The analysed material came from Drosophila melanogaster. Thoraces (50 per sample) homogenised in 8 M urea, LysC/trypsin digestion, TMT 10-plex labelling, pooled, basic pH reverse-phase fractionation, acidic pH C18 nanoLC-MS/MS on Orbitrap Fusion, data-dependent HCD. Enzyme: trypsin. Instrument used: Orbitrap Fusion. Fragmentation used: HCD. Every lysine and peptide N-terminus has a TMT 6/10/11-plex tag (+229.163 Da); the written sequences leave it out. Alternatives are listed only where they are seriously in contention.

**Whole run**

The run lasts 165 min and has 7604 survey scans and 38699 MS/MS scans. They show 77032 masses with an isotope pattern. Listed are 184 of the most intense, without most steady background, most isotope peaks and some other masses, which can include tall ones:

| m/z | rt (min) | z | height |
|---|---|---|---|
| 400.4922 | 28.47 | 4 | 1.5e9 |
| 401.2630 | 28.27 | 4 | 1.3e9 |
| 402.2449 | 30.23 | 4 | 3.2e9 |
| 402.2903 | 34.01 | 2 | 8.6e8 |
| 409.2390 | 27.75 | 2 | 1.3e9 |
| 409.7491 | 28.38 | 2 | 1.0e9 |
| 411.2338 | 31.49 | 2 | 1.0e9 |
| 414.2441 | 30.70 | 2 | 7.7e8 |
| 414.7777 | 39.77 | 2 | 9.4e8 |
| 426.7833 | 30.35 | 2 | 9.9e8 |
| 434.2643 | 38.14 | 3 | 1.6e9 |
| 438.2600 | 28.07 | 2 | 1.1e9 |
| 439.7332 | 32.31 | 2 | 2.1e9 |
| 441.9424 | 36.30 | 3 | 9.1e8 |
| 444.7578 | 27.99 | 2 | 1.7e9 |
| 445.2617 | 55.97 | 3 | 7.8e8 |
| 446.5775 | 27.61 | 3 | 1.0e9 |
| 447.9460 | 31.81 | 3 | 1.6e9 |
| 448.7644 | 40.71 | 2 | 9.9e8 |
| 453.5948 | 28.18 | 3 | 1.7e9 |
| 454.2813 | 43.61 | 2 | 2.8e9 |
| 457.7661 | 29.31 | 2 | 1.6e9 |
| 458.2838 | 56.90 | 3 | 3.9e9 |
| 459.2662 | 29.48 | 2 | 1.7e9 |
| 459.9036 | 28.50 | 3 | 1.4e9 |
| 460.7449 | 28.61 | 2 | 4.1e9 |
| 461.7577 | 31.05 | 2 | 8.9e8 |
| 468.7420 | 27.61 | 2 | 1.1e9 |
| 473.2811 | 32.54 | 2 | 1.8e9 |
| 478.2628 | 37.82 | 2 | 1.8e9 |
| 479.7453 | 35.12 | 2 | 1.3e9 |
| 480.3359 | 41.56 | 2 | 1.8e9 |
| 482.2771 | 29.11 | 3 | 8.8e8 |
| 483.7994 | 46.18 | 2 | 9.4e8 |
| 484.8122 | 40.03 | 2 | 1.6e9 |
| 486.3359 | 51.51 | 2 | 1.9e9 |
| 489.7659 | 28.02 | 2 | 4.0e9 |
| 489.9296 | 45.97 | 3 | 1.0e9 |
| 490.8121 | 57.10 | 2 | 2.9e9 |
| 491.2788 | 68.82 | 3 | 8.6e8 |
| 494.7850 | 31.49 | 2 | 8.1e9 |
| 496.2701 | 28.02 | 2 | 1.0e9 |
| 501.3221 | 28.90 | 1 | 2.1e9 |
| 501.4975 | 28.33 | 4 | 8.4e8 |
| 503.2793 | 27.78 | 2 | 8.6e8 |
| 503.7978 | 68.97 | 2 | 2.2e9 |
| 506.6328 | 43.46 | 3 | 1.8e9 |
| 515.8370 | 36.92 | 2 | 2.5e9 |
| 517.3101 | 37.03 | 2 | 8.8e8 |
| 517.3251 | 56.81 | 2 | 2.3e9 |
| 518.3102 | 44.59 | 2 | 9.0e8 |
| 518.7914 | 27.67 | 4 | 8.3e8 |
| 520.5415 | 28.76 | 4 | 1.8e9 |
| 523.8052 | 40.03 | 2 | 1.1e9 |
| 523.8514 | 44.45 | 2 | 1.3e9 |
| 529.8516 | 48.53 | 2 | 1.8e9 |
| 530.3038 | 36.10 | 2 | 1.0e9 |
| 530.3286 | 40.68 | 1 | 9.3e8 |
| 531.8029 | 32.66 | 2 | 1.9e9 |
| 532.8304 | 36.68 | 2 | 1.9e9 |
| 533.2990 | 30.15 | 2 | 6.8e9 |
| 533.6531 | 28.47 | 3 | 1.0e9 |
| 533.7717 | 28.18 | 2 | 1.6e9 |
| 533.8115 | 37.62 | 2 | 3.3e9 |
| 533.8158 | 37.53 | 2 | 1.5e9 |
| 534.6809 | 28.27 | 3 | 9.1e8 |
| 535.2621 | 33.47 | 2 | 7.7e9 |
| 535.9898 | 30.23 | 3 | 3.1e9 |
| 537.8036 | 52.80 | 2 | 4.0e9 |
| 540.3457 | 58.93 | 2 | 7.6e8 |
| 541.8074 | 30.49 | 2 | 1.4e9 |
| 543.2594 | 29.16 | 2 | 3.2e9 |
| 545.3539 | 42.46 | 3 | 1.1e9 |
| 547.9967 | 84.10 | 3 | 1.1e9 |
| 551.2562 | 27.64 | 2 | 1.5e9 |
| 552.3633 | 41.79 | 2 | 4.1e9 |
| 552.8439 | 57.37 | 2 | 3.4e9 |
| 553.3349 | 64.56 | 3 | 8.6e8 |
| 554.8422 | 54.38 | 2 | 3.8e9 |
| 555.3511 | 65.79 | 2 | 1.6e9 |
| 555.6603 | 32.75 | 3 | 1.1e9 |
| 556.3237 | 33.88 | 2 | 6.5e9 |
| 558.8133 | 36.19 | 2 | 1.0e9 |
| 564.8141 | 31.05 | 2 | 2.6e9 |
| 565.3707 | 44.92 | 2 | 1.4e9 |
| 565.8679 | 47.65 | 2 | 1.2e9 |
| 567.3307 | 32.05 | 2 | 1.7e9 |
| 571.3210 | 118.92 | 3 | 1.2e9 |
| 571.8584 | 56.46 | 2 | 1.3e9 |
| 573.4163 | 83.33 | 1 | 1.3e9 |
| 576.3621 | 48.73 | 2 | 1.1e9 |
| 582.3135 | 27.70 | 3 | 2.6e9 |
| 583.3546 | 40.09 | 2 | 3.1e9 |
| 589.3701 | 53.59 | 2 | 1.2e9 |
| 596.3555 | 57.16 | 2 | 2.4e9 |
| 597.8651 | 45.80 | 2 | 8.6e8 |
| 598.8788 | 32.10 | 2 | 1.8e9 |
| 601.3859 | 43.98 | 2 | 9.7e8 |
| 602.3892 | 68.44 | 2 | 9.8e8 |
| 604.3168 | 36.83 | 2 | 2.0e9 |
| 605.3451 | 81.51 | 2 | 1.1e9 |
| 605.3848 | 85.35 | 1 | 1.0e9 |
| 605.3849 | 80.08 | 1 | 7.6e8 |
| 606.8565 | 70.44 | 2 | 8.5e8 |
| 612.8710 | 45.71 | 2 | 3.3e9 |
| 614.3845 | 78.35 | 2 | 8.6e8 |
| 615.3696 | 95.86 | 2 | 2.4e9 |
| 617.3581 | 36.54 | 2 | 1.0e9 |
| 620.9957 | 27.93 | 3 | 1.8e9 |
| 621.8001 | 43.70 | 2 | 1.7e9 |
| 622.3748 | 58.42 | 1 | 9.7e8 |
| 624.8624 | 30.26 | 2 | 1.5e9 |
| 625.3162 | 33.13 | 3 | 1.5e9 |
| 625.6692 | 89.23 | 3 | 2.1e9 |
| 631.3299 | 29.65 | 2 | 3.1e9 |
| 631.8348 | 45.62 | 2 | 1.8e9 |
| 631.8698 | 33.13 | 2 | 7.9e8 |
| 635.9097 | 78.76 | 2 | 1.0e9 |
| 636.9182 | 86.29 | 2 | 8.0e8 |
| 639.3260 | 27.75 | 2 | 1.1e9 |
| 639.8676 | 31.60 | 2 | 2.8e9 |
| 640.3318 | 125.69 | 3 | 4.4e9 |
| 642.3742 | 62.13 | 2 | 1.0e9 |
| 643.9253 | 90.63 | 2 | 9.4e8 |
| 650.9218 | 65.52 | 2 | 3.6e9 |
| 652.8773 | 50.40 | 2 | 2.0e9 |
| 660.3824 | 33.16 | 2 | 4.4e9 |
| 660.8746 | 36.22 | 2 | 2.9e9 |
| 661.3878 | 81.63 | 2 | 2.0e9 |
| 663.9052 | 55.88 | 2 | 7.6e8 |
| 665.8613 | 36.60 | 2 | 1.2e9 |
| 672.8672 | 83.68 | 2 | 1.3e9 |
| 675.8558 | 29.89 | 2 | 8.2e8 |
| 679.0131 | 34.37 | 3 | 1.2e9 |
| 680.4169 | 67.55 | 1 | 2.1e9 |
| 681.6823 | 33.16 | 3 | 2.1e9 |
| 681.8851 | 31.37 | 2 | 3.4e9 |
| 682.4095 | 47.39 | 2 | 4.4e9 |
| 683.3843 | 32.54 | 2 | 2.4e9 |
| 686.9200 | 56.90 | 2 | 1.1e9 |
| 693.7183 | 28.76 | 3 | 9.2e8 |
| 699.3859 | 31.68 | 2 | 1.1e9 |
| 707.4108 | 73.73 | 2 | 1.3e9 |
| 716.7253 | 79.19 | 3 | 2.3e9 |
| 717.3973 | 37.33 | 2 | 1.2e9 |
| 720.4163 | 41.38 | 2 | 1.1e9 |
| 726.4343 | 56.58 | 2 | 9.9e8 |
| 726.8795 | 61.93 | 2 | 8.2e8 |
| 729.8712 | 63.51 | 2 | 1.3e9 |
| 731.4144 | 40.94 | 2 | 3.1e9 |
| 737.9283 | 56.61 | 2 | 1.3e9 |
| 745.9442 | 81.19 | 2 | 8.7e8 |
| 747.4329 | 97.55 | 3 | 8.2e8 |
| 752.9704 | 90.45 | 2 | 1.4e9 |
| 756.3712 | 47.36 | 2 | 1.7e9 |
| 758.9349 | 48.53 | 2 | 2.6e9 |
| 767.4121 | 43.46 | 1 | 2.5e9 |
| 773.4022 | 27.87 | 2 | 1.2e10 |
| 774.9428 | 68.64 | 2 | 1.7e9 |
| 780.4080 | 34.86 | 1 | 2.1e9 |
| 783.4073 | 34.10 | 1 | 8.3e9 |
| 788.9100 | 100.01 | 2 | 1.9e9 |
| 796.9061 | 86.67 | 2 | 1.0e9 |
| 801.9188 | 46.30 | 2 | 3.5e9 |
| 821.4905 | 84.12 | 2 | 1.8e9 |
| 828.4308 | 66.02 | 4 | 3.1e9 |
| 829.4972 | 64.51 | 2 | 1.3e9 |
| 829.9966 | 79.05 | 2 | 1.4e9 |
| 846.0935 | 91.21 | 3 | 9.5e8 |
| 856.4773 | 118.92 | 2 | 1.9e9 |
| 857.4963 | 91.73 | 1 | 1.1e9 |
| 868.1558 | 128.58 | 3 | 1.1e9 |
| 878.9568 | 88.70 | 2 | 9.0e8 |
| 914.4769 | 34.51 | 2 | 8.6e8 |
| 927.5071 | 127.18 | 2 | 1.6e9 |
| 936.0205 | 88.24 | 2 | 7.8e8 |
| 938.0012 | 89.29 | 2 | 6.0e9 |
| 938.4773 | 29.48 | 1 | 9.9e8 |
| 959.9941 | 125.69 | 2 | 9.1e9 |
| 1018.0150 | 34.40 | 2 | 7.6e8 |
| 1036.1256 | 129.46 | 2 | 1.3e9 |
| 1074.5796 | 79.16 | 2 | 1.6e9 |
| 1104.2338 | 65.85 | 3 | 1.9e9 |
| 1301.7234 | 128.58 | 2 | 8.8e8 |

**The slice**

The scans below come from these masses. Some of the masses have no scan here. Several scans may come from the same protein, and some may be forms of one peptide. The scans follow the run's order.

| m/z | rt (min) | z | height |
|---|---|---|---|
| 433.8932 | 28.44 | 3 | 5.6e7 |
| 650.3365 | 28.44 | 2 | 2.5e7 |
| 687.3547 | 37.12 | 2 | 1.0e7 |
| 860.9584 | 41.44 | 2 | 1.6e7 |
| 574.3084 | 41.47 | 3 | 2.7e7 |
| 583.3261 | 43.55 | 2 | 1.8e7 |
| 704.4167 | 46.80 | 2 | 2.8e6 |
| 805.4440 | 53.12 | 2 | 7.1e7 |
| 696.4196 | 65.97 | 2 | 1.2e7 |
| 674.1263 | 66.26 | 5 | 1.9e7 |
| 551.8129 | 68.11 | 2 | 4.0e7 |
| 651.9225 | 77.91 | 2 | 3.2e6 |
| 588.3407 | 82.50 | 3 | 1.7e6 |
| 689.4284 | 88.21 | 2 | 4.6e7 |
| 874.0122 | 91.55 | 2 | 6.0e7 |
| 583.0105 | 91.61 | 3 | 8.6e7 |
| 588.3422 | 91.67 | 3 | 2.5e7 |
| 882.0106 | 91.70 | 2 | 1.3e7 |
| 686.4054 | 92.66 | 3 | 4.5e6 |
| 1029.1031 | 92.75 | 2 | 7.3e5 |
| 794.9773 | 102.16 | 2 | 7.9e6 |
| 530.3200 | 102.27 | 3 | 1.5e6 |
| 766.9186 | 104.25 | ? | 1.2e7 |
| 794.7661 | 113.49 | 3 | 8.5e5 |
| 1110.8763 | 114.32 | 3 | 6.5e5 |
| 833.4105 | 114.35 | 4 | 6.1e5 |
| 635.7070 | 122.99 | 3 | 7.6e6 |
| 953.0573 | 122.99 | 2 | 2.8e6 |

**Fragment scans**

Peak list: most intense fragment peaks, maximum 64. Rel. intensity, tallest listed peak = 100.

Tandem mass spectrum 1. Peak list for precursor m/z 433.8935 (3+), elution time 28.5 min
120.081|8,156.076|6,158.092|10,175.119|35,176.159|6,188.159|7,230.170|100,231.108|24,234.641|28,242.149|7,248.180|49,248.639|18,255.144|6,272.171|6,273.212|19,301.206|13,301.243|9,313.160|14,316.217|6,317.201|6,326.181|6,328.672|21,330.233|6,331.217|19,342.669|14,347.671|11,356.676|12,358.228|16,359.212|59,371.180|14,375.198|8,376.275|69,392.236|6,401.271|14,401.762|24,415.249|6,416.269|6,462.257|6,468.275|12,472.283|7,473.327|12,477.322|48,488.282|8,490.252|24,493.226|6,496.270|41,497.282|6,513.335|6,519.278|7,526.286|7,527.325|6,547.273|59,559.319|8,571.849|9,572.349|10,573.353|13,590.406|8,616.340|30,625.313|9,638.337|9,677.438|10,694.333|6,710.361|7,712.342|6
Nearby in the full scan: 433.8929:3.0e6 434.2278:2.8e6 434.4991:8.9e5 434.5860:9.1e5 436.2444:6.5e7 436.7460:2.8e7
Assigned peaks: [(158.09, "y(1)-NH3"), (175.12, "y(1)"), (230.17, "whole tag"), (242.15, "GAL internal"), (331.22, "a(1)"), (342.67, "b(4)++"), (359.21, "b(1)"), (371.18, "b(5)++"), (375.20, "y(3)"), (462.26, "a(2)"), (488.28, "y(4)"), (490.25, "b(2)"), (519.28, "a(3)"), (547.27, "b(3)"), (559.32, "y(5)"), (616.34, "y(6)")]
Sequences that fit: {"EMGHGALAER": "99%"}
Protein: polyribonucleotide nucleotidyltransferase (PNPase, Q5U1D1)

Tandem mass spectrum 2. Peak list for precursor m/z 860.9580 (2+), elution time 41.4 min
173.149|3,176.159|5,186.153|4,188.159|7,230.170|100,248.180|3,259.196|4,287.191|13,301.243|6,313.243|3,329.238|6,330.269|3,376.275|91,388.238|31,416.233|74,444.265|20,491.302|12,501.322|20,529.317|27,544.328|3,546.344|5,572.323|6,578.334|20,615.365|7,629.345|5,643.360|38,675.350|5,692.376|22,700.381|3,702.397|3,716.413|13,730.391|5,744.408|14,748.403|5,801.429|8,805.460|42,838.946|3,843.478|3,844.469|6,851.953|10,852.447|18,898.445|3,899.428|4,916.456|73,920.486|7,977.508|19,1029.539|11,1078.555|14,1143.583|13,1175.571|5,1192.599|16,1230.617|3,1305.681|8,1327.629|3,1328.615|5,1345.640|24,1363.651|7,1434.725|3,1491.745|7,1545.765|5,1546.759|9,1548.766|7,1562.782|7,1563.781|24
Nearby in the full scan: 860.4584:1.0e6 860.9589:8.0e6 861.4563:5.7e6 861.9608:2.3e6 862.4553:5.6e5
Assigned peaks: [(230.17, "whole tag"), (259.20, "a(1)"), (287.19, "b(1)"), (376.28, "y(1)"), (388.24, "a(2)"), (416.23, "b(2)"), (491.30, "y(2)"), (501.32, "a(3)"), (529.32, "b(3)"), (578.33, "y(3)"), (615.37, "a(4)"), (643.36, "b(4)"), (675.35, "y(4)-NH3"), (692.38, "y(4)"), (716.41, "a(5)"), (744.41, "b(5)"), (801.43, "b(6)"), (805.46, "y(5)"), (851.95, "p-H2O++"), (852.45, "p-NH3++"), (898.45, "b(7)-H2O"), (899.43, "b(7)-NH3"), (916.46, "b(7)"), (920.49, "y(6)"), (977.51, "y(7)"), (1029.54, "b(8)"), (1078.56, "y(8)"), (1143.58, "b(9)"), (1175.57, "y(9)-NH3"), (1192.60, "y(9)"), (1230.62, "b(10)"), (1305.68, "y(10)"), (1327.63, "b(11)-H2O"), (1328.62, "b(11)-NH3"), (1345.64, "b(11)"), (1434.73, "y(11)")]
Sequences that fit: {"GEINTGDLNSDK": "99%"}
Protein: NADP-retinol dehydrogenase (CG30491;CG30495, Q7JUS1)

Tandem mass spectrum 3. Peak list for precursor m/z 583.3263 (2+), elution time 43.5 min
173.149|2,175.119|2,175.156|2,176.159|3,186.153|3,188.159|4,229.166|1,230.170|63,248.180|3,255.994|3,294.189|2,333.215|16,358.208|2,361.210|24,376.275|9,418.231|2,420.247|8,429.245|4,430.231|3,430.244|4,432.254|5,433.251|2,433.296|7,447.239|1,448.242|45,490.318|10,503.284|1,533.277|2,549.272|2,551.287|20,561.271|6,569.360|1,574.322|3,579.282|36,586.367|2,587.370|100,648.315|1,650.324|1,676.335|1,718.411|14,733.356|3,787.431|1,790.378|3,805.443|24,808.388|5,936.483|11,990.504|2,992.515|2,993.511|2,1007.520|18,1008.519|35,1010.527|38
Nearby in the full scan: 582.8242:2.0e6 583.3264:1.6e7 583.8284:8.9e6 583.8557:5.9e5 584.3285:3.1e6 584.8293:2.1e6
Assigned peaks: [(230.17, "whole tag"), (294.19, "y(4)++"), (333.22, "a(1)"), (361.21, "b(1)"), (376.28, "y(1)"), (420.25, "a(2)"), (430.23, "b(2)-H2O"), (433.30, "y(2)"), (448.24, "b(2)"), (490.32, "y(3)"), (551.29, "a(3)"), (561.27, "b(3)-H2O"), (569.36, "y(4)-H2O"), (574.32, "p-H2O++"), (579.28, "b(3)"), (587.37, "y(4)"), (676.34, "b(4)"), (718.41, "y(5)"), (733.36, "b(5)"), (787.43, "y(6)-H2O"), (790.38, "b(6)"), (805.44, "y(6)")]
Sequences that fit: {"MSMPGGK": "99%"}
Protein: Probable cytochrome P450 12a4, mitochondrial (Cyp12a4, Q9VE00)

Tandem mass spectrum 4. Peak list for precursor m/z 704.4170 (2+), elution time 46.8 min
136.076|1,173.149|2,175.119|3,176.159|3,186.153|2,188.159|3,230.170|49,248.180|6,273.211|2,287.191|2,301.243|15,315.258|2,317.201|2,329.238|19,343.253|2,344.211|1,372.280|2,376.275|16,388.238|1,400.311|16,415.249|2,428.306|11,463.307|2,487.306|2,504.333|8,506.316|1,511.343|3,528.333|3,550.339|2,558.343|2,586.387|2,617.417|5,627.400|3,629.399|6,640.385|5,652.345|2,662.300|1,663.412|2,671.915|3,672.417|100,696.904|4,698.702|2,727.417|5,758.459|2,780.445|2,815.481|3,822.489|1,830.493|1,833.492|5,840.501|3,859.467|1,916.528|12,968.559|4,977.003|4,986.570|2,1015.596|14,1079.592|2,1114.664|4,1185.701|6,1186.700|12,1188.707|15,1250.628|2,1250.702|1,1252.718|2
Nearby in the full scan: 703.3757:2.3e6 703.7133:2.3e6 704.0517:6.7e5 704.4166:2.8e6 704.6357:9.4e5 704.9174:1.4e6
Assigned peaks: [(230.17, "whole tag"), (301.24, "a(1)"), (329.24, "b(1)"), (344.21, "y(4)-NH3++"), (376.28, "y(1)"), (400.31, "a(2)"), (428.31, "b(2)"), (487.31, "y(2)-NH3"), (504.33, "y(2)"), (511.34, "b(3)-CH4SO"), (617.42, "y(3)"), (640.39, "b(4)-CH4SO"), (672.42, "p-CH4SO++"), (727.42, "b(5)-CH4SO"), (815.48, "y(5)-H2O"), (833.49, "y(5)"), (840.50, "b(6)-CH4SO"), (916.53, "y(6)-CH4SO"), (968.56, "b(7)-CH4SO"), (1015.60, "y(7)-CH4SO"), (1079.59, "y(7)")]
Sequences that fit: {"VVM(ox)ESLQK": "99%"}
Protein: polyribonucleotide nucleotidyltransferase (PNPase, Q5U1D1)

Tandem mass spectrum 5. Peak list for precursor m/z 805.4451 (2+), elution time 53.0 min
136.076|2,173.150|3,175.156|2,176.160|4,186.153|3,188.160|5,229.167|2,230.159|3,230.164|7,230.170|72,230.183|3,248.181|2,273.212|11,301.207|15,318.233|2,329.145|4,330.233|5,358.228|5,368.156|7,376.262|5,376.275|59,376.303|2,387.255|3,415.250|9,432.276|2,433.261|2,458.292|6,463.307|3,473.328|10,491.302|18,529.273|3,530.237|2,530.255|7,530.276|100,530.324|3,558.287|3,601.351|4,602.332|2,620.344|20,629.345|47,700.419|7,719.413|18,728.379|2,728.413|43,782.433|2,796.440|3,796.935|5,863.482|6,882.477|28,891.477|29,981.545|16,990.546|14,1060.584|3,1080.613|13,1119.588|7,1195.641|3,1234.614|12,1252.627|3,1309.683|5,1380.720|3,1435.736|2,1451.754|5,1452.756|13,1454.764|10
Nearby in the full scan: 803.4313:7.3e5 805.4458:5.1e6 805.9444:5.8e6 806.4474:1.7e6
Assigned peaks: [(136.08, "immonium Y"), (230.17, "whole tag"), (273.21, "a(1)"), (301.21, "b(1)"), (329.15, "NDV internal"), (376.28, "y(1)"), (387.26, "a(2)"), (415.25, "b(2)"), (491.30, "y(2)"), (530.28, "b(3)"), (601.35, "a(4)"), (602.33, "y(3)-H2O"), (620.34, "y(3)"), (629.35, "b(4)"), (700.42, "a(5)"), (719.41, "y(4)"), (728.41, "b(5)"), (796.44, "p-H2O++"), (796.94, "p-NH3++"), (863.48, "a(6)"), (882.48, "y(5)"), (891.48, "b(6)"), (981.55, "y(6)"), (990.55, "b(7)"), (1080.61, "y(7)"), (1119.59, "b(8)"), (1195.64, "y(8)"), (1234.61, "b(9)"), (1309.68, "y(9)")]
Sequences that fit: {"ANDVVYVEDK": "99%"}
Protein: RH59033p (Marc, Q8SXE5)

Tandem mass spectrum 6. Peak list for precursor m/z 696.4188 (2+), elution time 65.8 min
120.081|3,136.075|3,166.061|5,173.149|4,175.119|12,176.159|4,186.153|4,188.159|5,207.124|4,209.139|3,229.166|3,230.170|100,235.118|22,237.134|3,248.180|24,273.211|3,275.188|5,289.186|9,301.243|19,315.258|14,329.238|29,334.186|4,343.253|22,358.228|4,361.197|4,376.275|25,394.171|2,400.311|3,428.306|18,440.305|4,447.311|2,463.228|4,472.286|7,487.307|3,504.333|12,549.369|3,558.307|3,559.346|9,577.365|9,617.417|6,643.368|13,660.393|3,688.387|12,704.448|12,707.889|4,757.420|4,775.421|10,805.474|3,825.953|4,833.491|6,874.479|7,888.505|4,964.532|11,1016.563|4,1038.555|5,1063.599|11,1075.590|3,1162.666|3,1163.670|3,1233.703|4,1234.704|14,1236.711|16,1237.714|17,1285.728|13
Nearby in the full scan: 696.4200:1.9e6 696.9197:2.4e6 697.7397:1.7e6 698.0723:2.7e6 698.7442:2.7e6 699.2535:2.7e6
Relative to scan 4, this peptide measures about 16.00 Da lighter. Recurring here: scan 4's b(1), b(2), y(1), y(2), y(3) and y(5). Shifted by that mass: that scan's y(7) to 1063.60.
Assigned peaks: [(230.17, "whole tag"), (301.24, "a(1)"), (329.24, "b(1)"), (376.28, "y(1)"), (400.31, "a(2)"), (428.31, "b(2)"), (487.31, "y(2)-NH3"), (504.33, "y(2)"), (559.35, "b(3)"), (617.42, "y(3)"), (660.39, "a(4)"), (688.39, "b(4)"), (704.45, "y(4)"), (775.42, "b(5)"), (833.49, "y(5)"), (888.51, "b(6)"), (964.53, "y(6)"), (1016.56, "b(7)"), (1063.60, "y(7)")]
Sequences that fit: {"VVMESLQK": "99%"}
Protein: polyribonucleotide nucleotidyltransferase (PNPase, Q5U1D1)

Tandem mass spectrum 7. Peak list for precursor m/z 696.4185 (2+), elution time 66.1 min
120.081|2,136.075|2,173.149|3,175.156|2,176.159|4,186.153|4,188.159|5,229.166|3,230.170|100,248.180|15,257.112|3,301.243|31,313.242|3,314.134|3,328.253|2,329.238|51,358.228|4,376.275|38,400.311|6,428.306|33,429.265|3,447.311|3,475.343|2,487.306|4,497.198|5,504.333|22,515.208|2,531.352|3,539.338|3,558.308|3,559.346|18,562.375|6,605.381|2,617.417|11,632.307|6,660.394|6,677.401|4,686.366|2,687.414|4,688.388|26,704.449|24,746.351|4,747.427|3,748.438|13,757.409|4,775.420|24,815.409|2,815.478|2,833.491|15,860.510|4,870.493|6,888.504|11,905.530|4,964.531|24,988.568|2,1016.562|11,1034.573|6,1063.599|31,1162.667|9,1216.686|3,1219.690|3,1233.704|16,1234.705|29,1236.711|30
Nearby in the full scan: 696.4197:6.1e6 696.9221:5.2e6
The same precursor as scan 6 and at about the same time. Shared peaks include that scan's b(7), y(1), y(2), y(3), y(4), y(5), y(6) and y(7).
Assigned peaks: [(230.17, "whole tag"), (301.24, "a(1)"), (329.24, "b(1)"), (376.28, "y(1)"), (400.31, "a(2)"), (428.31, "b(2)"), (487.31, "y(2)-NH3"), (504.33, "y(2)"), (531.35, "a(3)"), (559.35, "b(3)"), (617.42, "y(3)"), (660.39, "a(4)"), (687.41, "p-H2O++"), (688.39, "b(4)"), (704.45, "y(4)"), (747.43, "a(5)"), (757.41, "b(5)-H2O"), (775.42, "b(5)"), (815.48, "y(5)-H2O"), (833.49, "y(5)"), (860.51, "a(6)"), (870.49, "b(6)-H2O"), (888.50, "b(6)"), (964.53, "y(6)"), (988.57, "a(7)"), (1016.56, "b(7)"), (1063.60, "y(7)")]
Sequences that fit: {"VVMESLQK": "99%"}
Protein: polyribonucleotide nucleotidyltransferase (PNPase, Q5U1D1)

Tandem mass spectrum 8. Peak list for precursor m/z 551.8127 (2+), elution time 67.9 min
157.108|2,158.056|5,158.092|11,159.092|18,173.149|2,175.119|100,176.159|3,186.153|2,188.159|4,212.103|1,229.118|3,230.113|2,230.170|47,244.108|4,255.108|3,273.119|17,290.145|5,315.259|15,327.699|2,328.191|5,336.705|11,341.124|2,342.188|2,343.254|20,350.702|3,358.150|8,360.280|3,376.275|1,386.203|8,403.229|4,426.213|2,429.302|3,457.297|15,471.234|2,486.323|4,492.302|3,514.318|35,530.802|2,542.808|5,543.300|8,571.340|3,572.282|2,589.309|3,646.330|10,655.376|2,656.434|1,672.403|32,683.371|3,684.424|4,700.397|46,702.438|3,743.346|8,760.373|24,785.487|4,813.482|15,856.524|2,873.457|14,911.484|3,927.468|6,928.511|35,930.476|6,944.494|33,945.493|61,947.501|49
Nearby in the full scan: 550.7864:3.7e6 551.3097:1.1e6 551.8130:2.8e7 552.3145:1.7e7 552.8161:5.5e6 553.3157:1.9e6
Assigned peaks: [(157.11, "y(1)-H2O"), (158.09, "y(1)-NH3"), (159.09, "immonium W"), (175.12, "y(1)"), (229.12, "LD internal"), (230.17, "whole tag"), (244.11, "GW internal"), (273.12, "y(2)-NH3"), (290.15, "y(2)"), (315.26, "a(1)"), (343.25, "b(1)"), (358.15, "NGW internal"), (386.20, "y(3)-NH3"), (403.23, "y(3)"), (429.30, "a(2)"), (457.30, "b(2)"), (471.23, "NGWL internal"), (486.32, "a(3)"), (514.32, "b(3)"), (542.81, "p-H2O++"), (543.30, "p-NH3++"), (572.28, "y(4)-NH3"), (589.31, "y(4)"), (646.33, "y(5)"), (672.40, "a(4)"), (683.37, "b(4)-NH3"), (700.40, "b(4)"), (743.35, "y(6)-NH3"), (760.37, "y(6)"), (785.49, "a(5)"), (813.48, "b(5)"), (911.48, "b(6)-NH3"), (928.51, "b(6)")]
Sequences that fit: {"LNGWLDR": "99%"}
Protein: IP05783p (GstE9-RA, D8FT08)

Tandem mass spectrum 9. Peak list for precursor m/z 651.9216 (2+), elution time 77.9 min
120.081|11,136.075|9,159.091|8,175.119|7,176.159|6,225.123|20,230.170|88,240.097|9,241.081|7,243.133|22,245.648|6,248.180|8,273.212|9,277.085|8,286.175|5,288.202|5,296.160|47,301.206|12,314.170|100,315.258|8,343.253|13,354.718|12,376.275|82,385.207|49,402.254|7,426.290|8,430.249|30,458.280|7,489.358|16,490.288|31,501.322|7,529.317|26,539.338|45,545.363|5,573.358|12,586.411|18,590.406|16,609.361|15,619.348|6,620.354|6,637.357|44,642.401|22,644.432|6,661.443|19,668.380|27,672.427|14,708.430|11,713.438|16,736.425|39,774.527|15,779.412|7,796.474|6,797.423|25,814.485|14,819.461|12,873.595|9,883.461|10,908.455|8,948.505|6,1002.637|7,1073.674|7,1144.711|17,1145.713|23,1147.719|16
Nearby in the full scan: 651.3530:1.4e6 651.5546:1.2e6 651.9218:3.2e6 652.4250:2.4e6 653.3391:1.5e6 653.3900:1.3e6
Assigned peaks: [(230.17, "whole tag"), (273.21, "a(1)"), (286.18, "LAT internal"), (301.21, "b(1)"), (376.28, "y(1)"), (402.25, "a(2)"), (430.25, "b(2)"), (489.36, "y(2)"), (501.32, "a(3)"), (529.32, "b(3)"), (590.41, "y(3)"), (642.40, "b(4)"), (661.44, "y(4)"), (713.44, "b(5)"), (774.53, "y(5)"), (796.47, "b(6)-H2O"), (814.49, "b(6)"), (873.60, "y(6)"), (1002.64, "y(7)")]
Sequences that fit: {"AEVLATLK": "99%"}
Protein: Eukaryotic translation initiation factor 3 subunit E (eIF3e, O77410)

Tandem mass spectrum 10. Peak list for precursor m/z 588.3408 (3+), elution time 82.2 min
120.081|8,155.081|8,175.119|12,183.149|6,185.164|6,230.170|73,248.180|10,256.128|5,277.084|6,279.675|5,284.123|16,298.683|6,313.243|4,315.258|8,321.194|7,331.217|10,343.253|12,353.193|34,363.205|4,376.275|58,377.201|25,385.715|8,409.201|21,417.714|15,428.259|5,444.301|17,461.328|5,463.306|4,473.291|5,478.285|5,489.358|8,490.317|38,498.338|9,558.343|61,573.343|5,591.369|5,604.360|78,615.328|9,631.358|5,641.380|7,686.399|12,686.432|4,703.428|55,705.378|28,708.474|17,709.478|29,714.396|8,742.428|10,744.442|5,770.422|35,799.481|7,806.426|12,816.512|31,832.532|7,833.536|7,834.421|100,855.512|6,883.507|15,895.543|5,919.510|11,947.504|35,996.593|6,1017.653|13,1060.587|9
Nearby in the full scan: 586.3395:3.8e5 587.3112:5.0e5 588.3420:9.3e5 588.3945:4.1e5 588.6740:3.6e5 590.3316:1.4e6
Assigned peaks: [(230.17, "whole tag"), (277.08, "M(ox)E internal"), (331.22, "b(1)"), (376.28, "y(1)"), (444.30, "b(2)"), (473.29, "y(2)-NH3"), (490.32, "y(2)"), (558.34, "b(3)"), (604.36, "y(3)"), (641.38, "b(4)-CH4SO"), (686.40, "y(4)-NH3"), (703.43, "y(4)"), (705.38, "b(4)"), (770.42, "b(5)-CH4SO"), (799.48, "y(5)-NH3"), (806.43, "a(5)"), (816.51, "y(5)"), (834.42, "b(5)"), (883.51, "b(6)-CH4SO"), (919.51, "a(6)"), (947.50, "b(6)"), (996.59, "b(7)-CH4SO"), (1060.59, "b(7)")]
Sequences that fit: {"TLNM(ox)EIIVNNK": "99%"}
Protein: UTP--glucose-1-phosphate uridylyltransferase (Ugp, Q9VSW1)

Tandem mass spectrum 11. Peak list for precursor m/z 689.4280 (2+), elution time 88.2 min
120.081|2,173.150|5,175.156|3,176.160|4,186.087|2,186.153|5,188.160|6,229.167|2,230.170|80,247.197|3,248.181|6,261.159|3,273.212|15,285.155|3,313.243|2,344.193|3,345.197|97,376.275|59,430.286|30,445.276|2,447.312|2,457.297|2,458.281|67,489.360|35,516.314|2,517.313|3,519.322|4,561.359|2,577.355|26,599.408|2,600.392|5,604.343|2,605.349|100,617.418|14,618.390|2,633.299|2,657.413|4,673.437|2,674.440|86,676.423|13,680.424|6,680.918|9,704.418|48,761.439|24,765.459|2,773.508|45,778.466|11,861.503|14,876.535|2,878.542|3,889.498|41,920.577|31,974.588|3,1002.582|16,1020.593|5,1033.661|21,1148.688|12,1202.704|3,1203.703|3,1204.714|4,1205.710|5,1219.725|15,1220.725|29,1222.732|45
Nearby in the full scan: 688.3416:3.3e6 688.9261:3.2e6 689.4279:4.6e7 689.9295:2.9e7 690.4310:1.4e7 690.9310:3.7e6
Assigned peaks: [(120.08, "immonium F"), (186.09, "GQ internal"), (230.17, "whole tag"), (261.16, "LF internal"), (285.16, "VGQ internal"), (345.20, "b(1)"), (376.28, "y(1)"), (430.29, "a(2)"), (458.28, "b(2)"), (489.36, "y(2)"), (577.36, "a(3)"), (599.41, "y(3)-H2O"), (600.39, "y(3)-NH3"), (605.35, "b(3)"), (617.42, "y(3)"), (657.41, "y(4)-NH3"), (674.44, "y(4)"), (676.42, "a(4)"), (680.42, "p-H2O++"), (680.92, "p-NH3++"), (704.42, "b(4)"), (761.44, "b(5)"), (773.51, "y(5)"), (861.50, "a(6)"), (889.50, "b(6)"), (920.58, "y(6)"), (974.59, "a(7)"), (1002.58, "b(7)"), (1033.66, "y(7)")]
Sequences that fit: {"DLFVGQLK": "99%"}
Protein: Ubiquitin carboxyl-terminal hydrolase Usp2 (Usp2, Q8IQ27)

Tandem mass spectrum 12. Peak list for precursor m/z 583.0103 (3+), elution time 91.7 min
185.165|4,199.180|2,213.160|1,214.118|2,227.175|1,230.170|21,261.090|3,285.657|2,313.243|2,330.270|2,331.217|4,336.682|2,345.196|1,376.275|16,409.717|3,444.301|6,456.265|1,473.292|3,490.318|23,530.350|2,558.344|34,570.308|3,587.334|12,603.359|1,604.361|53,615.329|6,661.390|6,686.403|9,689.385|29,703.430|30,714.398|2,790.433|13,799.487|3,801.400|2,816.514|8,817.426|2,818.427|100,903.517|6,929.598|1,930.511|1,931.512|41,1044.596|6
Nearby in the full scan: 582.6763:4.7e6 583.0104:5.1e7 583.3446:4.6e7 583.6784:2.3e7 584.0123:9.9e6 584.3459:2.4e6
Relative to scan 10, this peptide measures about 15.99 Da lighter. Shared peaks include that scan's b(1), b(2), b(3), y(1), y(2), y(3), y(4) and y(5). Shifted by that mass: scan 10's b(4) to 689.39, b(5) to 818.43, b(6) to 931.51, b(7) to 1044.60.
Assigned peaks: [(185.17, "IV-CO internal"), (199.18, "II-CO internal"), (213.16, "IV internal"), (214.12, "VN internal"), (227.18, "II internal"), (230.17, "whole tag"), (261.09, "ME internal"), (331.22, "b(1)"), (376.28, "y(1)"), (444.30, "b(2)"), (473.29, "y(2)-NH3"), (490.32, "y(2)"), (530.35, "a(3)"), (558.34, "b(3)"), (587.33, "y(3)-NH3"), (604.36, "y(3)"), (661.39, "a(4)"), (686.40, "y(4)-NH3"), (689.39, "b(4)"), (703.43, "y(4)"), (790.43, "a(5)"), (799.49, "y(5)-NH3"), (801.40, "b(5)-NH3"), (816.51, "y(5)"), (818.43, "b(5)"), (903.52, "a(6)"), (929.60, "y(6)"), (931.51, "b(6)"), (1044.60, "b(7)")]
Sequences that fit: {"TLNMEIIVNNK": "99%"}
Protein: UTP--glucose-1-phosphate uridylyltransferase (Ugp, Q9VSW1)

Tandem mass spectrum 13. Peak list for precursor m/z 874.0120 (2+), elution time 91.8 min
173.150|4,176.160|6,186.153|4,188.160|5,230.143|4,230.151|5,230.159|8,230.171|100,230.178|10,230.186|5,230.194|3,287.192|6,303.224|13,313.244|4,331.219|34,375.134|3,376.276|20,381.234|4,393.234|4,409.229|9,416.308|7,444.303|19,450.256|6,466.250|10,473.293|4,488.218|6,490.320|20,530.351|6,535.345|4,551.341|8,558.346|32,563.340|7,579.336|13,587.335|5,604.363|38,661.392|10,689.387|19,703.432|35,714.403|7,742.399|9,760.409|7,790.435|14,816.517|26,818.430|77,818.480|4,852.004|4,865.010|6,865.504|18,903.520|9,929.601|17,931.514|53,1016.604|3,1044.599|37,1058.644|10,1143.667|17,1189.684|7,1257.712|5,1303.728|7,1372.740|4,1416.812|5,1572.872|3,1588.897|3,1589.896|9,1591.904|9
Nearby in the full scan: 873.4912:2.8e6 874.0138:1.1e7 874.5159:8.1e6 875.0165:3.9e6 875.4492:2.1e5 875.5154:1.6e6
Same neutral mass as scan 12, at another charge and at about the same time. Shared peaks include scan 12's b(6), b(7), y(1), y(2), y(3), y(4), y(5) and y(6).
Assigned peaks: [(230.17, "whole tag"), (303.22, "a(1)"), (331.22, "b(1)"), (375.13, "NME internal"), (376.28, "y(1)"), (416.31, "a(2)"), (444.30, "b(2)"), (473.29, "y(2)-NH3"), (488.22, "LNME internal"), (490.32, "y(2)"), (530.35, "a(3)"), (558.35, "b(3)"), (587.34, "y(3)-NH3"), (604.36, "y(3)"), (661.39, "a(4)"), (689.39, "b(4)"), (703.43, "y(4)"), (790.44, "a(5)"), (816.52, "y(5)"), (818.43, "b(5)"), (865.01, "p-H2O++"), (865.50, "p-NH3++"), (903.52, "a(6)"), (929.60, "y(6)"), (931.51, "b(6)"), (1016.60, "a(7)"), (1044.60, "b(7)"), (1058.64, "y(7)"), (1143.67, "b(8)"), (1189.68, "y(8)"), (1257.71, "b(9)"), (1303.73, "y(9)"), (1416.81, "y(10)")]
Sequences that fit: {"TLNMEIIVNNK": "99%"}
Protein: UTP--glucose-1-phosphate uridylyltransferase (Ugp, Q9VSW1)

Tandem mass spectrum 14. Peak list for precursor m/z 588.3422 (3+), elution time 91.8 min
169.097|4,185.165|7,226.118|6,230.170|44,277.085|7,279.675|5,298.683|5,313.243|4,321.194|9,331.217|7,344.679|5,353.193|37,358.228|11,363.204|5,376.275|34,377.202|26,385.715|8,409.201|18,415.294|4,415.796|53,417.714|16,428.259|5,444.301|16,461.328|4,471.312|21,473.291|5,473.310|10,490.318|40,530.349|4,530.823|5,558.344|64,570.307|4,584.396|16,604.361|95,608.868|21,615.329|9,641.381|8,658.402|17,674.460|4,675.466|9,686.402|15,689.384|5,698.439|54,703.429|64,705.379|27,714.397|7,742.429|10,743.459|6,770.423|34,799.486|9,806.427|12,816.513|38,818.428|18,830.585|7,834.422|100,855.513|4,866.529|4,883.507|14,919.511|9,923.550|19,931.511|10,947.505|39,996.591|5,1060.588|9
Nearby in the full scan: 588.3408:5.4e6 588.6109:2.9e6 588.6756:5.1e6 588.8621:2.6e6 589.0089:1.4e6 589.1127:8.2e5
The same precursor as scan 10, but 10 min later. Shared peaks include that scan's b(5), b(6), b(7), y(1), y(2), y(3), y(4) and y(5).
Assigned peaks: [(230.17, "whole tag"), (277.09, "M(ox)E internal"), (331.22, "b(1)"), (376.28, "y(1)"), (444.30, "b(2)"), (473.29, "y(2)-NH3"), (490.32, "y(2)"), (530.35, "a(3)"), (558.34, "b(3)"), (604.36, "y(3)"), (641.38, "b(4)-CH4SO"), (686.40, "y(4)-NH3"), (703.43, "y(4)"), (705.38, "b(4)"), (770.42, "b(5)-CH4SO"), (799.49, "y(5)-NH3"), (806.43, "a(5)"), (816.51, "y(5)"), (834.42, "b(5)"), (883.51, "b(6)-CH4SO"), (919.51, "a(6)"), (947.51, "b(6)"), (996.59, "b(7)-CH4SO"), (1060.59, "b(7)")]
Sequences that fit: {"TLNM(ox)EIIVNNK": "99%"}
Protein: UTP--glucose-1-phosphate uridylyltransferase (Ugp, Q9VSW1)

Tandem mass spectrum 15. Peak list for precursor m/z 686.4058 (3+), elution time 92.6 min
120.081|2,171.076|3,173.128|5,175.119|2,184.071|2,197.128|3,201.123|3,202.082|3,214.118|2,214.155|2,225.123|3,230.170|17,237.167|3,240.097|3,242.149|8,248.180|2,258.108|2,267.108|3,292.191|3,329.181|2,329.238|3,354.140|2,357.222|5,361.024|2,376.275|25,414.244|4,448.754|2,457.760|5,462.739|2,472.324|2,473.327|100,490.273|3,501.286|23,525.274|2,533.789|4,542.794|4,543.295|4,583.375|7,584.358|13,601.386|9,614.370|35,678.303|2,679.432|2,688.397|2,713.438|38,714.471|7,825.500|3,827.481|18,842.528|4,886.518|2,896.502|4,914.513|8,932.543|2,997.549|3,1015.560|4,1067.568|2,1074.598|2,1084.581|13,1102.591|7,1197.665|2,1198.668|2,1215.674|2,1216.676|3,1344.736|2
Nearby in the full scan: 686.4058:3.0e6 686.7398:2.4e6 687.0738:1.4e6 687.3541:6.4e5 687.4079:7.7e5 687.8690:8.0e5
Assigned peaks: [(173.13, "SL-CO internal"), (184.07, "NS-H2O internal"), (201.12, "SL internal"), (202.08, "NS internal"), (214.12, "VN internal"), (214.16, "LQ-CO internal"), (230.17, "whole tag"), (237.17, "y(2)++"), (242.15, "LQ internal"), (329.18, "SLQ internal"), (329.24, "b(1)"), (376.28, "y(1)"), (473.33, "y(2)"), (501.29, "b(3)"), (583.38, "y(3)-H2O"), (584.36, "y(3)-NH3"), (601.39, "y(3)"), (614.37, "b(4)"), (713.44, "b(5)"), (714.47, "y(4)"), (825.50, "y(5)-NH3"), (827.48, "b(6)"), (842.53, "y(5)"), (886.52, "a(7)"), (896.50, "b(7)-H2O"), (914.51, "b(7)"), (997.55, "b(8)-H2O"), (1015.56, "b(8)"), (1074.60, "a(9)"), (1084.58, "b(9)-H2O"), (1102.59, "b(9)"), (1197.67, "b(10)-H2O"), (1198.67, "b(10)-H2O iso1"), (1215.67, "b(10)"), (1216.68, "b(10) iso1")]
Sequences that fit: {"VGDLVNSTSLQLQPK": "99%"}
Protein: alpha-glucosidase (Mal-A5, Q5U124)

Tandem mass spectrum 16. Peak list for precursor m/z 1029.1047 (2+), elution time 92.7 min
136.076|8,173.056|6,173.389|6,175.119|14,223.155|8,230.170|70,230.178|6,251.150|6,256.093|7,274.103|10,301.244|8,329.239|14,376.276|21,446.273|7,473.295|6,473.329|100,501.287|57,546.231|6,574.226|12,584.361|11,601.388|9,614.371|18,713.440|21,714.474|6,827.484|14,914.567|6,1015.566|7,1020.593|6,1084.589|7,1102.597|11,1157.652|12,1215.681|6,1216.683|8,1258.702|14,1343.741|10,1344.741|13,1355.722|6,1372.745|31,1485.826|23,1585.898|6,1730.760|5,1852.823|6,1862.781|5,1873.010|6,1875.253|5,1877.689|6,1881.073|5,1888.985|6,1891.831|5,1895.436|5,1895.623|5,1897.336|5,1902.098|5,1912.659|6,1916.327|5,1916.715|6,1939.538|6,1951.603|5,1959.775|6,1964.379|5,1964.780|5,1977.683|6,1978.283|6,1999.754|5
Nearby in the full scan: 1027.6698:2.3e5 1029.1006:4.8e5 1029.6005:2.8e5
The same neutral mass as scan 15, in a different charge state and at about the same time. The peaks in common include that scan's b(6), b(8), b(9), b(10), y(1), y(2), y(3) and y(4).
Assigned peaks: [(173.06, "GD internal"), (230.17, "whole tag"), (301.24, "a(1)"), (329.24, "b(1)"), (376.28, "y(1)"), (473.30, "a(3)"), (473.33, "y(2)"), (501.29, "b(3)"), (584.36, "y(3)-NH3"), (601.39, "y(3)"), (614.37, "b(4)"), (713.44, "b(5)"), (714.47, "y(4)"), (827.48, "b(6)"), (1015.57, "b(8)"), (1020.59, "p-NH3++"), (1084.59, "b(9)-H2O"), (1102.60, "b(9)"), (1215.68, "b(10)"), (1216.68, "b(10) iso1"), (1343.74, "b(11)"), (1344.74, "b(11) iso1")]
Sequences that fit: {"VGDLVNSTSLQLQPK": "99%"}
Protein: alpha-glucosidase (Mal-A5, Q5U124)

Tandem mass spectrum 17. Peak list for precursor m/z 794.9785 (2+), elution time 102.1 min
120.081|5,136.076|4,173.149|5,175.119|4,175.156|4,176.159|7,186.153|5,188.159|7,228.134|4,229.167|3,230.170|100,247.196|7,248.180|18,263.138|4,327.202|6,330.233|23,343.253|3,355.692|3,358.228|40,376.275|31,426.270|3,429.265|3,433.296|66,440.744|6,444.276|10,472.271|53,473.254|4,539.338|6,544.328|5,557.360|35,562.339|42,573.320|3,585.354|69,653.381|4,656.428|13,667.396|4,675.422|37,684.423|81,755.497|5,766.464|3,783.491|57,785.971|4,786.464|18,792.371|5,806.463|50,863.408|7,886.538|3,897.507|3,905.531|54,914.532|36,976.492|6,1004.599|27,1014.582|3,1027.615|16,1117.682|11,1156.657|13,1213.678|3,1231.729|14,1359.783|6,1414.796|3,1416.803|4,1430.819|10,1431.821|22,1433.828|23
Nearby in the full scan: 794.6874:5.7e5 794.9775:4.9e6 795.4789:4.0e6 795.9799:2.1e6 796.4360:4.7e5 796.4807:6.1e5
Assigned peaks: [(228.13, "NL internal"), (230.17, "whole tag"), (327.20, "NLV internal"), (330.23, "a(1)"), (358.23, "b(1)"), (376.28, "y(1)"), (426.27, "NLVV internal"), (433.30, "y(2)"), (444.28, "a(2)"), (472.27, "b(2)"), (544.33, "y(3)-H2O"), (557.36, "a(3)"), (562.34, "y(3)"), (585.35, "b(3)"), (656.43, "a(4)"), (667.40, "b(4)-NH3"), (675.42, "y(4)"), (684.42, "b(4)"), (755.50, "a(5)"), (766.46, "b(5)-NH3"), (783.49, "b(5)"), (785.97, "p-H2O++"), (786.46, "p-NH3++"), (806.46, "y(5)"), (886.54, "a(6)"), (897.51, "b(6)-NH3"), (905.53, "y(6)"), (914.53, "b(6)"), (1004.60, "y(7)"), (1027.62, "b(7)"), (1117.68, "y(8)"), (1156.66, "b(8)"), (1213.68, "b(9)"), (1231.73, "y(9)")]
Sequences that fit: {"QNLVVMLEGK": "99%"}
Protein: polyribonucleotide nucleotidyltransferase (PNPase, Q5U1D1)

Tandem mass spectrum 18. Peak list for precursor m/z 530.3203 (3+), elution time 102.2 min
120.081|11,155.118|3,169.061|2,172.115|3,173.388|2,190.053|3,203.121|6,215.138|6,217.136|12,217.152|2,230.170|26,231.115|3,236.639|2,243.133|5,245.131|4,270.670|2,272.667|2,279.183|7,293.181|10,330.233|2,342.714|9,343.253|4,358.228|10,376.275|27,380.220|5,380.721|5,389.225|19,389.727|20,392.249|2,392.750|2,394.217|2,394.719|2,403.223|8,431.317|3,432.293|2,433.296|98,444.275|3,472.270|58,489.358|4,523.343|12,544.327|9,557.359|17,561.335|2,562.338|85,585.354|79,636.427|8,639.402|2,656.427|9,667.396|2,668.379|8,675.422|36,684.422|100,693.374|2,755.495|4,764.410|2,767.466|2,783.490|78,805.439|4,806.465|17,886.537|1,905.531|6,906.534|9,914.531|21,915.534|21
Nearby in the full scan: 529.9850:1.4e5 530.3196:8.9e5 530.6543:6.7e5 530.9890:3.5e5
The same neutral mass as scan 17, at another charge and at about the same time. Recurring here: scan 17's b(5), b(6), y(1), y(2), y(3), y(4), y(5) and y(6).
Assigned peaks: [(203.12, "VM-CO internal"), (215.14, "LE-CO internal"), (217.14, "ML-CO internal"), (217.15, "y(2)++"), (230.17, "whole tag"), (231.12, "VM internal"), (243.13, "LE internal"), (245.13, "ML internal"), (272.67, "y(3)-H2O++"), (330.23, "a(1)"), (358.23, "b(1)"), (376.28, "y(1)"), (433.30, "y(2)"), (444.28, "a(2)"), (472.27, "b(2)"), (544.33, "y(3)-H2O"), (557.36, "a(3)"), (562.34, "y(3)"), (585.35, "b(3)"), (656.43, "a(4)"), (667.40, "b(4)-NH3"), (675.42, "y(4)"), (684.42, "b(4)"), (755.50, "a(5)"), (783.49, "b(5)"), (806.47, "y(5)"), (886.54, "a(6)"), (905.53, "y(6)"), (914.53, "b(6)"), (915.53, "b(6) iso1")]
Sequences that fit: {"QNLVVMLEGK": "99%"}
Protein: polyribonucleotide nucleotidyltransferase (PNPase, Q5U1D1)

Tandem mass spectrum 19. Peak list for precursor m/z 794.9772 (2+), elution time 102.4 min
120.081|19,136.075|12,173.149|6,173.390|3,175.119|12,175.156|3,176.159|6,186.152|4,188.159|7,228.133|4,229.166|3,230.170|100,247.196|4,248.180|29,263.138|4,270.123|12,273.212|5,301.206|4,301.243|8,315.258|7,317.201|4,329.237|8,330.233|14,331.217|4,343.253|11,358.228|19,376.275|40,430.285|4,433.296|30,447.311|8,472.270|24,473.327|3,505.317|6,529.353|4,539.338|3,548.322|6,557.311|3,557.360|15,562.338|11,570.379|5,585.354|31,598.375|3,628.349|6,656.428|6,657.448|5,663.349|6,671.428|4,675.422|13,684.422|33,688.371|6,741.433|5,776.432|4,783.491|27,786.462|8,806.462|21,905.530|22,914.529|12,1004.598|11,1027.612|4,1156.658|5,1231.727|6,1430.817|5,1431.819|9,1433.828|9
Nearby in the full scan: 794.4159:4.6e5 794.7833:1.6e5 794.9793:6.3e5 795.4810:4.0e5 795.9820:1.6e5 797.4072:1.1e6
The same neutral mass as scan 18, in a different charge state and at about the same time. Shared peaks include scan 18's b(5), b(6), y(1), y(2), y(3), y(4), y(5) and y(6).
Assigned peaks: [(228.13, "NL internal"), (230.17, "whole tag"), (330.23, "a(1)"), (358.23, "b(1)"), (376.28, "y(1)"), (433.30, "y(2)"), (472.27, "b(2)"), (557.36, "a(3)"), (562.34, "y(3)"), (585.35, "b(3)"), (656.43, "a(4)"), (675.42, "y(4)"), (684.42, "b(4)"), (783.49, "b(5)"), (786.46, "p-NH3++"), (806.46, "y(5)"), (905.53, "y(6)"), (914.53, "b(6)"), (1004.60, "y(7)"), (1027.61, "b(7)"), (1156.66, "b(8)"), (1231.73, "y(9)")]
Sequences that fit: {"QNLVVMLEGK": "99%"}
Protein: polyribonucleotide nucleotidyltransferase (PNPase, Q5U1D1)

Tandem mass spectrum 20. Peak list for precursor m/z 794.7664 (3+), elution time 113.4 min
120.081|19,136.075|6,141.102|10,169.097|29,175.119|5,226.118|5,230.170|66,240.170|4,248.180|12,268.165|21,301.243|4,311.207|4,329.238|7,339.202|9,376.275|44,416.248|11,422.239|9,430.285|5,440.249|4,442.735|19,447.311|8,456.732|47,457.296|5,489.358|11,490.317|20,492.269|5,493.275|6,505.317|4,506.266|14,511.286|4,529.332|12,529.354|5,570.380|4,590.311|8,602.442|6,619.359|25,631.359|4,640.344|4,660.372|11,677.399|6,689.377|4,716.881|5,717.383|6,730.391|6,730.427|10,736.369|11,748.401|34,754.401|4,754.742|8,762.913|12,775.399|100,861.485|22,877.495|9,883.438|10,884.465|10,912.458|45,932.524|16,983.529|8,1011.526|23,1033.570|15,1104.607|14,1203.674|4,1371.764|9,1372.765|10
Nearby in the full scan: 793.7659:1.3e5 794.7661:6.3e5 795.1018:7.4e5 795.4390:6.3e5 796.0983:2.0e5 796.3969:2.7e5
Assigned peaks: [(141.10, "PA-CO internal"), (169.10, "PA internal"), (230.17, "whole tag"), (268.17, "VPA internal"), (339.20, "PAVA internal"), (376.28, "y(1)"), (416.25, "b(1)"), (422.24, "y(5)-H2O++"), (440.25, "PAVAT internal"), (456.73, "b(5)++"), (490.32, "y(2)"), (506.27, "b(6)++"), (511.29, "PAVATA internal"), (529.33, "b(2)"), (590.31, "b(8)++"), (619.36, "y(3)"), (660.37, "b(3)"), (716.88, "b(11)-H2O++"), (717.38, "b(11)-H2O++ iso1"), (730.39, "y(4)-H2O"), (748.40, "y(4)"), (775.40, "b(4)"), (861.49, "y(5)"), (884.47, "a(5)"), (912.46, "b(5)"), (932.52, "y(6)"), (983.53, "a(6)"), (1011.53, "b(6)"), (1033.57, "y(7)"), (1104.61, "y(8)"), (1203.67, "y(9)"), (1371.76, "y(11)"), (1372.77, "y(11) iso1")]
Sequences that fit: {"WLMDHVPAVATAIEENK": "99%"}
Protein: glycerol kinase (Dmel\CG8298, Q7JY99)

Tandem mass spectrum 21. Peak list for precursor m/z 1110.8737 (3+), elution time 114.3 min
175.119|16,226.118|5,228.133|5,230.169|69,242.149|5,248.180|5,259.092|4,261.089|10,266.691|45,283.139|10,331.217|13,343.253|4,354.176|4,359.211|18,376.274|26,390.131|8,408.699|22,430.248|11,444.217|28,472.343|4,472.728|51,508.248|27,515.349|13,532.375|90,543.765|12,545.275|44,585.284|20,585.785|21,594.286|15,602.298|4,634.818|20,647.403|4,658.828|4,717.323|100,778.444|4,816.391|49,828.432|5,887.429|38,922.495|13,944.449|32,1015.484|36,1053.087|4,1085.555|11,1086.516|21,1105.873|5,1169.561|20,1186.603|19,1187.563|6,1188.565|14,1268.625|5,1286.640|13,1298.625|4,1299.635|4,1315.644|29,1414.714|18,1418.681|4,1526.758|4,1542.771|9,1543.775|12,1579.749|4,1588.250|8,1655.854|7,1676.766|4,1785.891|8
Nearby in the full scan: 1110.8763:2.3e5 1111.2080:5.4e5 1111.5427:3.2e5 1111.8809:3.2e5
Assigned peaks: [(175.12, "y(1)"), (228.13, "QV internal"), (230.17, "whole tag"), (242.15, "LQ internal"), (259.09, "EE internal"), (261.09, "ME internal"), (266.69, "y(2)++"), (331.22, "a(1)"), (359.21, "b(1)"), (390.13, "MEE internal"), (430.25, "b(2)"), (515.35, "y(2)-NH3"), (532.38, "y(2)"), (545.28, "b(3)"), (602.30, "b(4)"), (647.40, "y(3)"), (717.32, "b(5)"), (778.44, "y(4)"), (816.39, "b(6)"), (828.43, "y(12)++"), (887.43, "b(7)"), (922.50, "y(6)"), (944.45, "b(8)"), (1015.48, "b(9)"), (1085.56, "y(7)"), (1086.52, "b(10)"), (1169.56, "b(11)-H2O"), (1186.60, "y(8)"), (1187.56, "b(11)"), (1268.63, "b(12)-H2O"), (1286.64, "b(12)"), (1298.63, "y(9)-NH3"), (1299.64, "y(9)-NH3 iso1"), (1315.64, "y(9)"), (1414.71, "y(10)"), (1542.77, "y(11)"), (1543.78, "y(11) iso1"), (1655.85, "y(12)")]
Sequences that fit: {"EADGDVAGAATVMEELQVETYGSMDKR": "99%"}
Protein: GH11341p (Rpn5, Q9V3Z4)

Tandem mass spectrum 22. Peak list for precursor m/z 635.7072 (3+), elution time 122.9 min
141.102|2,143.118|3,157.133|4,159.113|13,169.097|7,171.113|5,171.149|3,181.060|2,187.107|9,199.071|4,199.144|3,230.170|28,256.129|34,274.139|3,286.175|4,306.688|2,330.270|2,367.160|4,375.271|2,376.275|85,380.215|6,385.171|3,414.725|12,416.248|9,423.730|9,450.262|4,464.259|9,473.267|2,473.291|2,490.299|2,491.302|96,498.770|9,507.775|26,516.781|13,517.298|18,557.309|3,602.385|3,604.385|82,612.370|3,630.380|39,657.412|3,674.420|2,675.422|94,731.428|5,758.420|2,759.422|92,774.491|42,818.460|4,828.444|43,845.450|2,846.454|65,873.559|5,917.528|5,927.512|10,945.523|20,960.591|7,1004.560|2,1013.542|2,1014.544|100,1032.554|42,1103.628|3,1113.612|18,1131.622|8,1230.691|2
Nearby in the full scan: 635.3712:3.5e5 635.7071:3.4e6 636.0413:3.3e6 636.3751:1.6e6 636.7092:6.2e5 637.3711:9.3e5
Assigned peaks: [(143.12, "VA-CO internal"), (159.11, "SV-CO internal"), (169.10, "SV-H2O internal"), (171.11, "VA internal"), (171.15, "VV-CO internal"), (187.11, "SV internal"), (199.14, "VV internal"), (230.17, "whole tag"), (256.13, "SVS-H2O internal"), (274.14, "SVS internal"), (286.18, "VSV internal"), (376.28, "y(1)"), (416.25, "b(1)"), (473.29, "y(2)-H2O"), (491.30, "y(2)"), (517.30, "b(2)"), (602.39, "a(3)"), (604.39, "y(3)"), (612.37, "b(3)-H2O"), (630.38, "b(3)"), (657.41, "y(4)-H2O"), (675.42, "y(4)"), (731.43, "a(4)"), (759.42, "b(4)"), (774.49, "y(5)"), (818.46, "a(5)"), (828.44, "b(5)-H2O"), (846.45, "b(5)"), (873.56, "y(6)"), (917.53, "a(6)"), (927.51, "b(6)-H2O"), (945.52, "b(6)"), (960.59, "y(7)"), (1004.56, "a(7)"), (1014.54, "b(7)-H2O"), (1032.55, "b(7)"), (1103.63, "a(8)"), (1113.61, "b(8)-H2O"), (1131.62, "b(8)"), (1230.69, "b(9)")]
Sequences that fit: {"WTLESVSVVALDK": "99%"}
Protein: Probable cytochrome P450 12a4, mitochondrial (Cyp12a4, Q9VE00) (or a close relative)

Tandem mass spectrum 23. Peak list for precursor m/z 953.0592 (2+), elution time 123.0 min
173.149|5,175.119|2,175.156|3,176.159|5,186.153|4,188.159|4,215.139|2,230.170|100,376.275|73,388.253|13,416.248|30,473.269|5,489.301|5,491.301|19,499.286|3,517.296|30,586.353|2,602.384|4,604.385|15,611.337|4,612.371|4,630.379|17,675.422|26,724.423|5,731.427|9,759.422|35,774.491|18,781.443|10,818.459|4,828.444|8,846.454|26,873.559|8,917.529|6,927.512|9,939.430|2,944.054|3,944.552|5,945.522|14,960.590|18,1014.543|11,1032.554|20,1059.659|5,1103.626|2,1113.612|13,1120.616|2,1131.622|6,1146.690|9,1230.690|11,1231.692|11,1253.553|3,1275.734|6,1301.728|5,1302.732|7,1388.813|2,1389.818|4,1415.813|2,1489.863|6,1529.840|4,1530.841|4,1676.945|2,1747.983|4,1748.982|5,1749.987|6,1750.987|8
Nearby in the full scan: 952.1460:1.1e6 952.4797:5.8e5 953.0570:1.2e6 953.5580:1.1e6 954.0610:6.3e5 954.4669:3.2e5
The same neutral mass as scan 22, at another charge and at about the same time. Recurring here: scan 22's b(9), y(1), y(2), y(3), y(4), y(5), y(6) and y(7).
Assigned peaks: [(215.14, "TL internal"), (230.17, "whole tag"), (376.28, "y(1)"), (388.25, "a(1)"), (416.25, "b(1)"), (489.30, "a(2)"), (491.30, "y(2)"), (499.29, "b(2)-H2O"), (517.30, "b(2)"), (602.38, "a(3)"), (604.39, "y(3)"), (612.37, "b(3)-H2O"), (630.38, "b(3)"), (675.42, "y(4)"), (731.43, "a(4)"), (759.42, "b(4)"), (774.49, "y(5)"), (818.46, "a(5)"), (828.44, "b(5)-H2O"), (846.45, "b(5)"), (873.56, "y(6)"), (917.53, "a(6)"), (927.51, "b(6)-H2O"), (944.05, "p-H2O++"), (944.55, "p-H2O++ iso1"), (945.52, "b(6)"), (960.59, "y(7)"), (1014.54, "b(7)-H2O"), (1032.55, "b(7)"), (1059.66, "y(8)"), (1103.63, "a(8)"), (1113.61, "b(8)-H2O"), (1131.62, "b(8)"), (1146.69, "y(9)"), (1230.69, "b(9)"), (1231.69, "b(9) iso1"), (1275.73, "y(10)"), (1301.73, "b(10)"), (1302.73, "b(10) iso1"), (1388.81, "y(11)"), (1389.82, "y(11) iso1"), (1489.86, "y(12)"), (1529.84, "b(12)"), (1530.84, "b(12) iso1")]
Sequences that fit: {"WTLESVSVVALDK": "99%"}
Protein: Probable cytochrome P450 12a4, mitochondrial (Cyp12a4, Q9VE00) (or a close relative)

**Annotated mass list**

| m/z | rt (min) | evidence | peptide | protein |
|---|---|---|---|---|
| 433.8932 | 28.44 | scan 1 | EMGHGALAER | PNPase |
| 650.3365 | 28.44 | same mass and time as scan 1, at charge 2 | EMGHGALAER | PNPase |
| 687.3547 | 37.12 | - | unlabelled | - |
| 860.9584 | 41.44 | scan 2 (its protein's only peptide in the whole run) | GEINTGDLNSDK | NADP-retinol dehydrogenase (Q7JUS1) (rests on one peptide) |
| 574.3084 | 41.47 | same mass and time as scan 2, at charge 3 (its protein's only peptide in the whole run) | GEINTGDLNSDK | NADP-retinol dehydrogenase (Q7JUS1) (rests on one peptide) |
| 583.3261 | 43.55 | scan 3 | MSMPGGK | Cyp12a4 |
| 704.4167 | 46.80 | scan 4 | VVM(ox)ESLQK | PNPase |
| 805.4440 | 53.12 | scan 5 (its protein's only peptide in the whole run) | ANDVVYVEDK | Marc (rests on one peptide) |
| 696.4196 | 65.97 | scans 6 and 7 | VVMESLQK | PNPase |
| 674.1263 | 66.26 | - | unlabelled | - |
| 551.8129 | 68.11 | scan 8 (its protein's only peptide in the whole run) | LNGWLDR | GstE9-RA (rests on one peptide) |
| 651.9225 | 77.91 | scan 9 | AEVLATLK | eIF3e |
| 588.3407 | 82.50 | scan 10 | TLNM(ox)EIIVNNK | Ugp |
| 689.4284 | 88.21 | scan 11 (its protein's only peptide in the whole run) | DLFVGQLK | Usp2 (rests on one peptide) |
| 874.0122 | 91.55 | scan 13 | TLNMEIIVNNK | Ugp |
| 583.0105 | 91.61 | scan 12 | TLNMEIIVNNK | Ugp |
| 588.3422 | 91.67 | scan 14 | TLNM(ox)EIIVNNK | Ugp |
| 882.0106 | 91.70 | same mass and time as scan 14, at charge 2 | TLNM(ox)EIIVNNK | Ugp |
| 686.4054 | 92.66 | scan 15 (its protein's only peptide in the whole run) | VGDLVNSTSLQLQPK | Mal-A5 (rests on one peptide) |
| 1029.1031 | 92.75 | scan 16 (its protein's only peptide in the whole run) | VGDLVNSTSLQLQPK | Mal-A5 (rests on one peptide) |
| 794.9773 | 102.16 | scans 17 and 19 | QNLVVMLEGK | PNPase |
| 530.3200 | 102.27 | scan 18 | QNLVVMLEGK | PNPase |
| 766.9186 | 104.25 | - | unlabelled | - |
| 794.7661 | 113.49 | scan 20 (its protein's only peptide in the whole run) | WLMDHVPAVATAIEENK | glycerol kinase (Q7JY99) (rests on one peptide) |
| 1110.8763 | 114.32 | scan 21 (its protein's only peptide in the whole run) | EADGDVAGAATVMEELQVETYGSMDKR | Rpn5 (rests on one peptide) |
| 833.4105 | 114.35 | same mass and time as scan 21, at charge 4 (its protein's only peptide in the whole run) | EADGDVAGAATVMEELQVETYGSMDKR | Rpn5 (rests on one peptide) |
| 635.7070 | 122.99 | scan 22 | WTLESVSVVALDK | Cyp12a4 (or a close relative) |
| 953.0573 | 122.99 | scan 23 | WTLESVSVVALDK | Cyp12a4 (or a close relative) |

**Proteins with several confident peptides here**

- Scans 1, 4, 6, 7, 17, 18 and 19: 3 peptides of polyribonucleotide nucleotidyltransferase (PNPase, Q5U1D1). These scans cover residues 220-229, 445-454 and 569-576 of its 771 residues.
- Scans 3, 22 and 23: 2 peptides of Probable cytochrome P450 12a4, mitochondrial (Cyp12a4, Q9VE00). These scans cover residues 62-68 and 211-223 of its 536 residues. 1 of the peptides could also come from a close relative.